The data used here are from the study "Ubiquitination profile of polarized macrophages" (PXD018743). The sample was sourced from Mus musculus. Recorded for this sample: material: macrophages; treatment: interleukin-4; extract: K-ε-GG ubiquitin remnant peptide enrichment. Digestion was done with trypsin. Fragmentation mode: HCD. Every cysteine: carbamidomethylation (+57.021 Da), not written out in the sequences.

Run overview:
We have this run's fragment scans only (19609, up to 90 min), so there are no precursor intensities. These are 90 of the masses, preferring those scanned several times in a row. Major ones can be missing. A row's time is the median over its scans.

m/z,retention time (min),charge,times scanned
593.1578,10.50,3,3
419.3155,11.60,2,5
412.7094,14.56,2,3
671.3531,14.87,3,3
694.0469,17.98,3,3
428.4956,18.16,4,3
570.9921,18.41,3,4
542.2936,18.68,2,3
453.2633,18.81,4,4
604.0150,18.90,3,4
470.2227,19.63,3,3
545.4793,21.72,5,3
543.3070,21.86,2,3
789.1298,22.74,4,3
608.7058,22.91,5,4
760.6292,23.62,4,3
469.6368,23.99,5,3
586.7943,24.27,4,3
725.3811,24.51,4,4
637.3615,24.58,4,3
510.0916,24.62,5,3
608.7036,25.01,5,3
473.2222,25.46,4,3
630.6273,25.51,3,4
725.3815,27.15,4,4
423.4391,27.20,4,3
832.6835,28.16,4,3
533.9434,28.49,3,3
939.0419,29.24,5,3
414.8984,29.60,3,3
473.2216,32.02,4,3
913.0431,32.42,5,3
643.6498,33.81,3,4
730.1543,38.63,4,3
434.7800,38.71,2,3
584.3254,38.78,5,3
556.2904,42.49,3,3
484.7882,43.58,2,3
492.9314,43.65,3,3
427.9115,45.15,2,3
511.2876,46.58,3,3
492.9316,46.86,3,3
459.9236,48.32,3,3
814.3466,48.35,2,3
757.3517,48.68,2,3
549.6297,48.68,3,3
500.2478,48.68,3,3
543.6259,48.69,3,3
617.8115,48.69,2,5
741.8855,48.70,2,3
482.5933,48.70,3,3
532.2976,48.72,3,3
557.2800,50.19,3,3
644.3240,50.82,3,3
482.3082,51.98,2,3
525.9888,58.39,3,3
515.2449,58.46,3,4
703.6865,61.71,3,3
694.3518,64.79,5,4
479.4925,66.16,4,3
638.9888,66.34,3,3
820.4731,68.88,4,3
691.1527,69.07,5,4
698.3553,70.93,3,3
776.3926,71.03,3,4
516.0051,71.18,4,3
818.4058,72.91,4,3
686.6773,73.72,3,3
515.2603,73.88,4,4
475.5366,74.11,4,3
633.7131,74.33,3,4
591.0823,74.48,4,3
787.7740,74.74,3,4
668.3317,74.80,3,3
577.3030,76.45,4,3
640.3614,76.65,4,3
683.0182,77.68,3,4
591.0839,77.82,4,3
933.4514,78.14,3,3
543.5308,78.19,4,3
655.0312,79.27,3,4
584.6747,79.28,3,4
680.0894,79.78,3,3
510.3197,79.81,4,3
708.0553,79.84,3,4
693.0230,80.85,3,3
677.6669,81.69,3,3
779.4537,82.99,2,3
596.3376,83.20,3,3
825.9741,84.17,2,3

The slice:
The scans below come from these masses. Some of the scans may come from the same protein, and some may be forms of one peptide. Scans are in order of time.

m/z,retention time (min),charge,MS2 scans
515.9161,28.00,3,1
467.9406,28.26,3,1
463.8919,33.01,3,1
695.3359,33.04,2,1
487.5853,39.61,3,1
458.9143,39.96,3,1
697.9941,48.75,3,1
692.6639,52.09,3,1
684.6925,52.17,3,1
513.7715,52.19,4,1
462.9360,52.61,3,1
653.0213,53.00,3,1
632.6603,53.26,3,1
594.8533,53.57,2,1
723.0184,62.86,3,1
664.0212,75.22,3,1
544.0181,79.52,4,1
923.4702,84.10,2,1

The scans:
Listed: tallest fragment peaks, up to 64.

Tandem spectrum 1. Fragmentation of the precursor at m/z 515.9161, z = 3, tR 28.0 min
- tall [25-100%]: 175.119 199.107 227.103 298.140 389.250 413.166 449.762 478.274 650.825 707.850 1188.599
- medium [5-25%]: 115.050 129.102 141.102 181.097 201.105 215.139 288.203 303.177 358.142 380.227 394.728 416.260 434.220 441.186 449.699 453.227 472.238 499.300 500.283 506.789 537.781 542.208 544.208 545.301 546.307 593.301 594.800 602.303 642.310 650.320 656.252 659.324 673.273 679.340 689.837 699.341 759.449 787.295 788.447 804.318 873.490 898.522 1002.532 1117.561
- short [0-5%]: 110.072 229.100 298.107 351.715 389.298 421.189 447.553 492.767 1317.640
Assignments:
- y1 +R, 175.119
- y2 +I, 288.203
- y3 +T, 389.250
- y5 +K(gg)Q, 759.449
- y5++, 380.227
- y6 +N, 873.490
- y7 +E, 1002.532
- y8 +D, 1117.561
- y9 +A, 1188.599
- y9++, 594.800
- y10 +E, 1317.640
- y10++, 659.324
- y11++ +P, 707.850
- y11+++, 472.238
- b2 +MP, 229.100
- b3 +E, 358.142
- b5 +AD, 544.208
- b7 +EN, 787.295
- y4-H2O, 499.300
- y4-NH3, 500.283
- y7-H2O++, 492.767
- y10-H2O++, 650.320
- y11-NH3++, 699.341
- a2, 201.105
- int(PE-CO), 199.107
- int(TI), 215.139
- int(PE), 227.103
- int(PEA), 298.140
- int(PEAD), 413.166
- int(PEADE), 542.208
- int(PEADEN), 656.252
Putative IDs:
- MPEADENK(gg)QTIR: 0.99
Source protein: G1/S-specific cyclin-D1 (Ccnd1, P25322)

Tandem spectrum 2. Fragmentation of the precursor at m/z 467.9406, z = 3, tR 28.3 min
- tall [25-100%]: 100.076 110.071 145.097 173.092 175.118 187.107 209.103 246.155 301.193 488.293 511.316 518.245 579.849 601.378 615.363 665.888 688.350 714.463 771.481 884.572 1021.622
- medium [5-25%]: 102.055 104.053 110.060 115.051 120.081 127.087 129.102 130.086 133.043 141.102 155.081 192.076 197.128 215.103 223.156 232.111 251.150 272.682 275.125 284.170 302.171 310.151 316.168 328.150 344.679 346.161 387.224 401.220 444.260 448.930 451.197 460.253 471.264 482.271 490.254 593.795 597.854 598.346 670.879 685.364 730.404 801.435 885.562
Assignments:
- y1 +R, 175.118
- y2 +A, 246.155
- y3 +K(gg), 488.293
- y4 +L, 601.378
- y4++, 301.193
- y5 +L, 714.463
- y6 +G, 771.481
- y7 +L, 884.572
- y8 +H, 1021.622
- y8++, 511.316
- y9++ +H, 579.849
- y10++ +A, 615.363
- y11++ +T, 665.888
- y11+++, 444.260
- b2 +AT, 173.092
- b5 +AHH, 518.245
- b6++ +L, 316.168
- b7 +G, 688.350
- b7++, 344.679
- b8 +L, 801.435
- b8++, 401.220
- y3-NH3, 471.264
- b2-H2O, 155.081
- a2, 145.097
- a5, 490.254
- int(AH), 209.103
- int(HL-CO), 223.156
- int(HL), 251.150
- int(HH), 275.125
- int(TAH), 310.151
- int(AHH), 346.161
- immonium H, 110.071
Putative IDs:
- ATAHHLGLLK(gg)AR: 0.99
Source protein: Developmentally-regulated GTP-binding protein 1 (Drg1, P32233)

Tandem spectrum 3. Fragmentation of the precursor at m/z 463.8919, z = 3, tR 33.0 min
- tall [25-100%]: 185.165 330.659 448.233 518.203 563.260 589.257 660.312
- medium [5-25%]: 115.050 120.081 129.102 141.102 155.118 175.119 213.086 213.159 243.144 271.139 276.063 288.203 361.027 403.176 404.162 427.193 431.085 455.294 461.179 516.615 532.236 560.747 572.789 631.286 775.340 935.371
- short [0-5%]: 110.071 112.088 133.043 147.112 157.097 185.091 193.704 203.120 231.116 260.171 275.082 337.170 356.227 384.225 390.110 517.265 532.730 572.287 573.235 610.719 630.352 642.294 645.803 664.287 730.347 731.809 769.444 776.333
Assignments:
- y1 +R, 175.119
- y2 +L, 288.203
- y3 +C, 448.233
- y4 +D, 563.260
- y5 +P, 660.312
- y5++, 330.659
- y6 +D, 775.340
- y7 +C, 935.371
- y8++ +K(gg), 589.257
- y9++ +I, 645.803
- b2 +VI, 213.159
- b3 +K(gg), 455.294
- b5 +CD, 730.347
- a2, 185.165
- int(DP-CO), 185.091
- int(DP), 213.086
- int(CD), 276.063
- int(IK(gg)), 356.227
- int(K(gg)C), 403.176
- int(K(gg)CD), 518.203
- int(IK(gg)CD), 631.286
- immonium R-NH3, 112.088
- immonium C(cam), 133.043
Putative IDs:
- VIK(gg)CDPDCLR: 0.99
Source protein: G1/S-specific cyclin-D1 (Ccnd1, P25322)

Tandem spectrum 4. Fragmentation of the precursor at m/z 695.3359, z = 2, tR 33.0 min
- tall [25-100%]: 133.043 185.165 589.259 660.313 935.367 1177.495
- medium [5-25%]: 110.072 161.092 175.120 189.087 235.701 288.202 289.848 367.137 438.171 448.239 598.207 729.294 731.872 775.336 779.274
Same neutral mass as scan 3, in a different charge state and at about the same time. The peaks in common include scan 3's y1, y2, y3, y5, y6, y7 and y8++.
Assignments:
- y1 +R, 175.120
- y2 +L, 288.202
- y3 +C, 448.239
- y5 +PD, 660.313
- y6 +D, 775.336
- y7 +C, 935.367
- y8 +K(gg), 1177.495
- y8++, 589.259
- a2, 185.165
- immonium C(cam), 133.043
Putative IDs:
- VIK(gg)CDPDCLR: 0.99
Source protein: G1/S-specific cyclin-D1 (Ccnd1, P25322)

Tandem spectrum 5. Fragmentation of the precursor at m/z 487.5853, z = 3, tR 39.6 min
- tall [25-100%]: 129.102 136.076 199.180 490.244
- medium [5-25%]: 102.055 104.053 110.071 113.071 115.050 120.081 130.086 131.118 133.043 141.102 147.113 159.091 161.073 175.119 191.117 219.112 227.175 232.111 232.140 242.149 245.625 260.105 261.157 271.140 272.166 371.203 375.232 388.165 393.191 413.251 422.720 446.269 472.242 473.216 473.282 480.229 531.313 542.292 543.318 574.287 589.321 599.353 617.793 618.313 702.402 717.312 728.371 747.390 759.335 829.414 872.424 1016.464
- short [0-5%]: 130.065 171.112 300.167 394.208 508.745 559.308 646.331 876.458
Assignments:
- y1 +R, 175.119
- y3 +SM, 393.191
- y4 +P, 490.244
- y4++, 245.625
- y5 +V, 589.321
- y6 +I, 702.402
- b2 +CV, 260.105
- b3 +Q, 388.165
- b5 +K(gg)E, 759.335
- b6 +I, 872.424
- y4-NH3, 473.216
- a1, 133.043
- a2, 232.111
- immonium E, 102.055
- immonium M, 104.053
Putative IDs:
- CVQK(gg)EIVPSMR: 0.99
Source protein: G1/S-specific cyclin-D1 (Ccnd1, P25322)

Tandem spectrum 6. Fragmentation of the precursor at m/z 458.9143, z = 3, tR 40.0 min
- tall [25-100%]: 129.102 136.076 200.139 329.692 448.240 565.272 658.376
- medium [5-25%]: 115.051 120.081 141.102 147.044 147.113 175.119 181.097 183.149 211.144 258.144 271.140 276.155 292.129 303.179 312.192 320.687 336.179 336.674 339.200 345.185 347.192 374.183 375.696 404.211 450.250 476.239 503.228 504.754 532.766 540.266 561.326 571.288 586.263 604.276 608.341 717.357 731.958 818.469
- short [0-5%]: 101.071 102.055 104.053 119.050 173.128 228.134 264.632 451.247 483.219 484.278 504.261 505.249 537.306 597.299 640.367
Assignments:
- y1 +K, 147.113
- y2 +E, 276.155
- y3 +A, 347.192
- y4 +T, 448.240
- y5 +L, 561.326
- y6 +P, 658.376
- y6++, 329.692
- b2 +MK(gg), 374.183
- b3 +E, 503.228
- b4 +T, 604.276
- b5 +I, 717.357
- y1-H2O, 129.102
- y2-H2O, 258.144
- y6-H2O, 640.367
- y6-H2O++, 320.687
- b4-H2O, 586.263
- int(TIP), 312.192
- immonium E, 102.055
- immonium M, 104.053
Putative IDs:
- MK(gg)ETIPLTAEK: 0.99
Source protein: G1/S-specific cyclin-D1 (Ccnd1, P25322)

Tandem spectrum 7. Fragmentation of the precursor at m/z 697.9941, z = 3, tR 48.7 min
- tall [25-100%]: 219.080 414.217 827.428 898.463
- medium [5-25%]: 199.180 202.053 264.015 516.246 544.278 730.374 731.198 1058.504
Assignments:
- y4, 544.278
- y6 +SV, 730.374
- y7 +P, 827.428
- y7++, 414.217
- y8 +A, 898.463
- y9 +C, 1058.504
- b2 +AM(ox), 219.080
Putative IDs:
- AM(ox)LK(gg)TEETCAPSVSYFK: 0.90
Source protein: G1/S-specific cyclin-D1 (Ccnd1, P25322)

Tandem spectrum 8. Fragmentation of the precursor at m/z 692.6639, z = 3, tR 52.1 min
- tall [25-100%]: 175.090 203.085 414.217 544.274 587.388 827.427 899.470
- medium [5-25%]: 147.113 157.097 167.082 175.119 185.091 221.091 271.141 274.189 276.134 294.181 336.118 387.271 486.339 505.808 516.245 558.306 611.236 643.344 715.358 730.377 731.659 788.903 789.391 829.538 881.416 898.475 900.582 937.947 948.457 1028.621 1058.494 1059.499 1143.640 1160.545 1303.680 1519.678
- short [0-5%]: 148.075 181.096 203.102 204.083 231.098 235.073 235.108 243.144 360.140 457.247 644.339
Relative to scan 7, the neutral mass is about 15.99 Da lighter. The peaks in common include scan 7's y4, y6, y7, y7++, y8 and y9. Moved by the same mass: scan 7's b2 to 203.085.
Assignments:
- y1 +K, 147.113
- y2 +F, 294.181
- y3 +Y, 457.247
- y4 +S, 544.274
- y5 +V, 643.344
- y6 +S, 730.377
- y7 +P, 827.427
- y7++, 414.217
- y8 +A, 898.475
- y9 +C, 1058.494
- b2 +AM, 203.085
- b4 +LK(gg), 558.306
- b4-NH3++, 271.141
- a2, 175.090
- int(PS-CO), 157.097
- int(PS-H2O), 167.082
- int(PS), 185.091
- int(TE-CO), 203.102
- int(TE), 231.098
- int(TEE), 360.140
- y9 isotope, 1059.499
Putative IDs:
- AMLK(gg)TEETCAPSVSYFK: 0.99
Source protein: G1/S-specific cyclin-D1 (Ccnd1, P25322)

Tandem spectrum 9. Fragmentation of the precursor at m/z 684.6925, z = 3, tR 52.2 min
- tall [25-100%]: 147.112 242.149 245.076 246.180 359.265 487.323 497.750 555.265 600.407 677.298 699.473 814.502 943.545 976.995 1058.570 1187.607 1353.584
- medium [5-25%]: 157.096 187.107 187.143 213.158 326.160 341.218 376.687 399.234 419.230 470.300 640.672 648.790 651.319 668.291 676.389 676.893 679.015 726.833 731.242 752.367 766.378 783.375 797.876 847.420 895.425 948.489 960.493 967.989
Assignments:
- y1 +K, 147.112
- y2 +V, 246.180
- y3 +I, 359.265
- y4 +Q, 487.323
- y5 +I, 600.407
- y6 +V, 699.473
- y7 +D, 814.502
- y8 +E, 943.545
- y9 +D, 1058.570
- y10 +E, 1187.607
- y15++, 948.489
- y16++ +G, 976.995
- b2 +VG, 157.096
- b3 +K(gg), 399.234
- b5 +DH, 651.319
- b5++, 326.160
- b6 +T, 752.367
- b6++, 376.687
- b8++ +LE, 497.750
- b9++ +D, 555.265
- b11 +ED, 1353.584
- b11++, 677.298
- b12++ +V, 726.833
- b13++ +I, 783.375
- y4-NH3, 470.300
- y16-H2O++, 967.989
- b11-H2O++, 668.291
- b15-NH3++, 895.425
- p-NH3+++, 679.015
- int(VI), 213.158
- int(IQ), 242.149
- int(ED), 245.076
- int(VIQ), 341.218
Putative IDs:
- VGK(gg)DHTLEDEDVIQIVK: 0.99
Source protein: Developmentally-regulated GTP-binding protein 1 (Drg1, P32233)

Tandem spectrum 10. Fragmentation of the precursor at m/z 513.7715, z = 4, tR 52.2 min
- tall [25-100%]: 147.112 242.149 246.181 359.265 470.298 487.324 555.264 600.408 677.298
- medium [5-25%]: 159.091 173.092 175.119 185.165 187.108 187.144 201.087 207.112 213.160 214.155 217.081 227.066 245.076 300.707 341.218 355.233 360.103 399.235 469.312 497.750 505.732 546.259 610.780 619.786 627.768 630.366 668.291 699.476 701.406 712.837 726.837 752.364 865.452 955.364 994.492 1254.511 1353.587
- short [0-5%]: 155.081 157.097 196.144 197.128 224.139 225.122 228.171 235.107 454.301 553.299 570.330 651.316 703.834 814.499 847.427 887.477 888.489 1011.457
The same neutral mass as scan 9, at another charge and at about the same time. The peaks in common include scan 9's b12++, y1, y2, y3, y4, y5, y6 and y7.
Assignments:
- y1 +K, 147.112
- y2 +V, 246.181
- y3 +I, 359.265
- y4 +Q, 487.324
- y5 +I, 600.408
- y5++, 300.707
- y6 +V, 699.476
- y7 +D, 814.499
- b2 +VG, 157.097
- b3 +K(gg), 399.235
- b5 +DH, 651.316
- b6 +T, 752.364
- b7 +L, 865.452
- b8 +E, 994.492
- b8++, 497.750
- b9++ +D, 555.264
- b10++ +E, 619.786
- b11 +D, 1353.587
- b11++, 677.298
- b12++ +V, 726.837
- y2-H2O, 228.171
- y4-H2O, 469.312
- y4-NH3, 470.298
- b9-H2O++, 546.259
- b10-H2O++, 610.780
- b11-H2O++, 668.291
- int(VI-CO), 185.165
- int(VI), 213.160
- int(IQ-CO), 214.155
- int(ED-CO), 217.081
- int(ED-H2O), 227.066
- int(IQ), 242.149
- int(ED), 245.076
- int(VIQ), 341.218
- int(IQI), 355.233
- int(DED), 360.103
- int(VIQI), 454.301
Putative IDs:
- VGK(gg)DHTLEDEDVIQIVK: 0.99
Source protein: Developmentally-regulated GTP-binding protein 1 (Drg1, P32233)

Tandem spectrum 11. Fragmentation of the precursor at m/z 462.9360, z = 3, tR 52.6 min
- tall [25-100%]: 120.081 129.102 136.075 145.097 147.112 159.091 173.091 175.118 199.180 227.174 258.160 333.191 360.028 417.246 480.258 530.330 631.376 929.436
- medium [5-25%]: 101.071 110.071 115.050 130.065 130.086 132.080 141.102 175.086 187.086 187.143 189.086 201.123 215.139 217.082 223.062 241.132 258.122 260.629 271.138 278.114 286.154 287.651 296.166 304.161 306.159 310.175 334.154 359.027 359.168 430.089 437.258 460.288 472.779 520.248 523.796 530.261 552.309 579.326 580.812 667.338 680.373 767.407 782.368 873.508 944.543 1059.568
Assignments:
- y1 +R, 175.118
- y2 +E, 304.161
- y3 +L, 417.246
- y4 +L, 530.330
- y5 +T, 631.376
- y6 +K(gg), 873.508
- y6++, 437.258
- y7 +A, 944.543
- y7++, 472.779
- y8 +D, 1059.568
- y9++ +T, 580.812
- b2 +IL, 227.174
- y2-H2O, 286.154
- a2, 199.180
Putative IDs:
- ILTDAK(gg)TLLER: 0.99
Source protein: Suppressor of IKBKE 1 (Sike1, Q9CPR7)

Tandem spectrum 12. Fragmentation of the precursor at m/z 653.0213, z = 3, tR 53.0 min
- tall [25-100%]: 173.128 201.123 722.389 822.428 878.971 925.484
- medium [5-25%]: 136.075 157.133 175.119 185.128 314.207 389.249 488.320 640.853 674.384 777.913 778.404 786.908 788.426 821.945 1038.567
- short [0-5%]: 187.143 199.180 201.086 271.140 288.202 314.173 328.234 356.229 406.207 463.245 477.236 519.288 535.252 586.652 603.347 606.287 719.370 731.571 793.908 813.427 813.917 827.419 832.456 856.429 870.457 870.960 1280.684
Assignments:
- y1 +R, 175.119
- y2 +L, 288.202
- y3 +T, 389.249
- y4 +V, 488.320
- y5 +D, 603.347
- y6 +A, 674.384
- y7 +N, 788.426
- y8 +H, 925.484
- y8++, 463.245
- y9 +I, 1038.567
- y10++ +K(gg), 640.853
- y11++ +Y, 722.389
- y12++ +E, 786.908
- y13++ +A, 822.428
- y14++ +L, 878.971
- b2 +SI, 201.123
- b3 +L, 314.207
- y12-H2O++, 777.913
- y12-NH3++, 778.404
- y13-H2O++, 813.427
- y13-NH3++, 813.917
- y14-NH3++, 870.457
- a2, 173.128
- int(LA-CO), 157.133
- int(LA), 185.128
- int(AE), 201.086
- int(LAE), 314.173
- int(K(gg)I-CO), 328.234
- int(K(gg)I), 356.229
- int(YK(gg)), 406.207
- int(LAEY), 477.236
- int(EYK(gg)), 535.252
- int(AEYK(gg)), 606.287
- immonium Y, 136.075
- y14-NH3++ isotope, 870.960
Putative IDs:
- SILAEYK(gg)IHNADVTLR: 0.99
Source protein: Developmentally-regulated GTP-binding protein 1 (Drg1, P32233)

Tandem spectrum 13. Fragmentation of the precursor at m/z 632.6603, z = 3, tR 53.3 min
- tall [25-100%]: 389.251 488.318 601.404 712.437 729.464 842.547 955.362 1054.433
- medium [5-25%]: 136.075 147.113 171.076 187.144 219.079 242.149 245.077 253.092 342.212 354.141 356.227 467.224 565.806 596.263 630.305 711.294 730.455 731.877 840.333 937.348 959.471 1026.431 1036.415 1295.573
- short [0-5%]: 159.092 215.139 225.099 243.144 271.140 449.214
Assignments:
- y1 +K, 147.113
- y2 +K(gg), 389.251
- y3 +V, 488.318
- y4 +I, 601.404
- y5 +Q, 729.464
- y6 +I, 842.547
- b2 +DH, 253.092
- b3 +T, 354.141
- b4 +L, 467.224
- b5 +E, 596.263
- b6 +D, 711.294
- b7 +E, 840.333
- b8 +D, 955.362
- b9 +V, 1054.433
- b11 +IQ, 1295.573
- y5-NH3, 712.437
- b4-H2O, 449.214
- b8-H2O, 937.348
- b9-H2O, 1036.415
- a2, 225.099
- a9, 1026.431
- int(TL-CO), 187.144
- int(TL), 215.139
- int(IQ), 242.149
- int(ED), 245.077
- int(VK(gg)), 342.212
Putative IDs:
- DHTLEDEDVIQIVK(gg)K: 0.99
Source protein: Developmentally-regulated GTP-binding protein 1 (Drg1, P32233)

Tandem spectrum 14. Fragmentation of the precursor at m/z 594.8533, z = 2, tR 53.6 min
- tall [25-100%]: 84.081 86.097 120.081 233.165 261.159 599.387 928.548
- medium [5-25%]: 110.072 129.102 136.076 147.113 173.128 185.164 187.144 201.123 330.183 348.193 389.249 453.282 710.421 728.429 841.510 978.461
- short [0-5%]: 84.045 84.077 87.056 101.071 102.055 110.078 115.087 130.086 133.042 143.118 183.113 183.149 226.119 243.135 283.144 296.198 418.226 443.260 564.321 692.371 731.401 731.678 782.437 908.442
Assignments:
- y1 +K, 147.113
- y2 +K(gg), 389.249
- y4 +PL, 599.387
- y5 +E, 728.429
- y6 +L, 841.510
- y7 +S, 928.548
- b2 +FL, 261.159
- b3 +S, 348.193
- y1-H2O, 129.102
- y1-NH3, 130.086
- y5-H2O, 710.421
- b3-H2O, 330.183
- b4-H2O, 443.260
- b7-H2O, 782.437
- a2, 233.165
- int(LS-CO), 173.128
- int(LS-H2O), 183.113
- int(LS), 201.123
- int(LE), 243.135
- int(PLK(gg)), 453.282
- immonium E-H2O, 84.045
- immonium K-NH3, 84.081
- immonium L/I, 86.097
- immonium E, 102.055
- immonium F, 120.081
Putative IDs:
- FLSLEPLK(gg)K: 0.99
Source protein: G1/S-specific cyclin-D1 (Ccnd1, P25322)

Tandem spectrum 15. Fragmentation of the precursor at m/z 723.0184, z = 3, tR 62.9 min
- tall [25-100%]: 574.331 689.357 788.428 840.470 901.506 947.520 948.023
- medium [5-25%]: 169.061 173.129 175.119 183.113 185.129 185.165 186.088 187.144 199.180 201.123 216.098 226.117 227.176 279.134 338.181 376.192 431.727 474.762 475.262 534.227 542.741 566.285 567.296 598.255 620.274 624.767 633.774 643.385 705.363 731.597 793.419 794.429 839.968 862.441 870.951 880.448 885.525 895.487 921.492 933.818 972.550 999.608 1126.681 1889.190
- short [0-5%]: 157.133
Assignments:
- y1 +R, 175.119
- y3 +SN, 376.192
- y4 +V, 475.262
- y5 +V, 574.331
- y6 +D, 689.357
- y7 +V, 788.428
- y8 +I, 901.506
- y9 +A, 972.550
- b9++, 534.227
- b10++ +Q, 598.255
- b11++ +A, 633.774
- b11-H2O++, 624.767
Putative IDs:
- AM(ox)K(gg)GFGTDEQAIVDVVSNR: 0.99
Source protein: Annexin A7 (Anxa7, Q07076)

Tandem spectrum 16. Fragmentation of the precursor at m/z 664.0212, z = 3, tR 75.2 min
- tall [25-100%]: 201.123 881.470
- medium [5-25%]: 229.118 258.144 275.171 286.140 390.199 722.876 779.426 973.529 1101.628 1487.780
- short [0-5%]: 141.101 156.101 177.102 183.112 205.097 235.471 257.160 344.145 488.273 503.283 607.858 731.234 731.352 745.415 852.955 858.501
Assignments:
- y2 +QK, 275.171
- y3 +D, 390.199
- y4 +I, 503.283
- y5 +K(gg), 745.415
- y6 +L, 858.501
- y7 +D, 973.529
- y8 +K, 1101.628
- y9++ +L, 607.858
- y11++ +DD, 722.876
- y12++ +L, 779.426
- y13++ +F, 852.955
- y14++ +G, 881.470
- b2 +DI, 229.118
- b3 +G, 286.140
- b12, 1487.780
- y2-H2O, 257.160
- a2, 201.123
- a3, 258.144
- int(GF-CO), 177.102
- int(GF), 205.097
- int(LDD), 344.145
Putative IDs:
- DIGFLDDLKDLK(gg)IDQK: 0.99
Source protein: tRNA pseudouridine synthase Pus10 (Pus10, Q9D3U0)

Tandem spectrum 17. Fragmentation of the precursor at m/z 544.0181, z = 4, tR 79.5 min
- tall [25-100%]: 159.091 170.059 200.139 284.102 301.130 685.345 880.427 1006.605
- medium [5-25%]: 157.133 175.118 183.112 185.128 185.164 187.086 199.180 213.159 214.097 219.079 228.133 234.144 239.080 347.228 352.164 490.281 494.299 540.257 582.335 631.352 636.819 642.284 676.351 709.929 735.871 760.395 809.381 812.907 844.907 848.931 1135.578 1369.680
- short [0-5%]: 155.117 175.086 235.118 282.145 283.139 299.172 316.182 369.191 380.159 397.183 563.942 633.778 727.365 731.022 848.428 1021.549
Assignments:
- y2 +SK, 234.144
- y3 +L, 347.228
- y4 +F, 494.299
- y5 +H, 631.352
- y5++, 316.182
- y6 +E, 760.395
- y9 +DFI, 1135.578
- y10++ +H, 636.819
- y11 +P, 1369.680
- y11++, 685.345
- y12++ +T, 735.871
- y13++ +M(ox), 809.381
- y14++ +A, 844.907
- y15++ +A, 880.427
- b2 +WN, 301.130
- y11-H2O++, 676.351
- y12-NH3++, 727.365
- y14-CH4SO++, 812.907
- y15-CH4SO++, 848.428
- b2-NH3, 284.102
- b3-NH3, 397.183
- b11-NH3++, 642.284
- int(LA-CO), 157.133
- int(LA), 185.128
- int(NL-CO), 200.139
- int(AM(ox)), 219.079
- int(NL), 228.133
- int(PH), 235.118
- int(NLA), 299.172
- immonium W, 159.091
- y15-CH4SO++ isotope, 848.931
Putative IDs:
- WNLAAM(ox)TPHDFIEHFLSK: 0.99
Source protein: G1/S-specific cyclin-D1 (Ccnd1, P25322)

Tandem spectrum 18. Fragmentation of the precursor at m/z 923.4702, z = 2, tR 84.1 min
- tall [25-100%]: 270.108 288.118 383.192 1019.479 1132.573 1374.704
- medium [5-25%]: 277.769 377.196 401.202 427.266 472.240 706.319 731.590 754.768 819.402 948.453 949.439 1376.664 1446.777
Assignments:
- y3 +MAR, 377.196
- y6 +EAE, 706.319
- y7 +I, 819.402
- y8 +E, 948.453
- y9 +A, 1019.479
- y10 +I, 1132.573
- y11 +K(gg), 1374.704
- b3 +(ac)-SGT, 288.118
- b4 +L, 401.202
- b5 +A, 472.240
- b3-H2O, 270.108
- b4-H2O, 383.192
- int(LAK(gg)), 427.266
Putative IDs:
- (ac)-SGTLAK(gg)IAEIEAEMAR: 0.99
Source protein: Developmentally-regulated GTP-binding protein 1 (Drg1, P32233)

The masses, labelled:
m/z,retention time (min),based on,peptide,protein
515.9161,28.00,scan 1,MPEADENK(gg)QTIR,Ccnd1
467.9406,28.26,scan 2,ATAHHLGLLK(gg)AR,Drg1
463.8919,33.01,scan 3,VIK(gg)CDPDCLR,Ccnd1
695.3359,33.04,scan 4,VIK(gg)CDPDCLR,Ccnd1
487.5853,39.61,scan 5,CVQK(gg)EIVPSMR,Ccnd1
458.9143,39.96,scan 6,MK(gg)ETIPLTAEK,Ccnd1
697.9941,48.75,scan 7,AM(ox)LK(gg)TEETCAPSVSYFK,Ccnd1
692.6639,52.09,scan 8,AMLK(gg)TEETCAPSVSYFK,Ccnd1
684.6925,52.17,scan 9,VGK(gg)DHTLEDEDVIQIVK,Drg1
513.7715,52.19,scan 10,VGK(gg)DHTLEDEDVIQIVK,Drg1
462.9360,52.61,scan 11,ILTDAK(gg)TLLER,Sike1
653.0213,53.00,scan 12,SILAEYK(gg)IHNADVTLR,Drg1
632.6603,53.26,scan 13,DHTLEDEDVIQIVK(gg)K,Drg1
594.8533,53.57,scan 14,FLSLEPLK(gg)K,Ccnd1
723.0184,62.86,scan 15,AM(ox)K(gg)GFGTDEQAIVDVVSNR,Anxa7
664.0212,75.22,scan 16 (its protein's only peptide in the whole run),DIGFLDDLKDLK(gg)IDQK,Pus10 (rests on one peptide)
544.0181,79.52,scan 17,WNLAAM(ox)TPHDFIEHFLSK,Ccnd1
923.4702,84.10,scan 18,(ac)-SGTLAK(gg)IAEIEAEMAR,Drg1

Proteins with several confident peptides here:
- Scans 1, 3, 4, 5, 6, 7, 8, 14 and 17: 7 peptides of G1/S-specific cyclin-D1 (Ccnd1, P25322). These scans cover residues 30-57, 88-96, 113-123, 150-179 and 236-245 of its 295 residues.
- Scans 2, 9, 10, 12, 13 and 18: 5 peptides of Developmentally-regulated GTP-binding protein 1 (Drg1, P32233). These scans cover residues 2-17, 23-34, 207-222 and 350-367 of its 367 residues.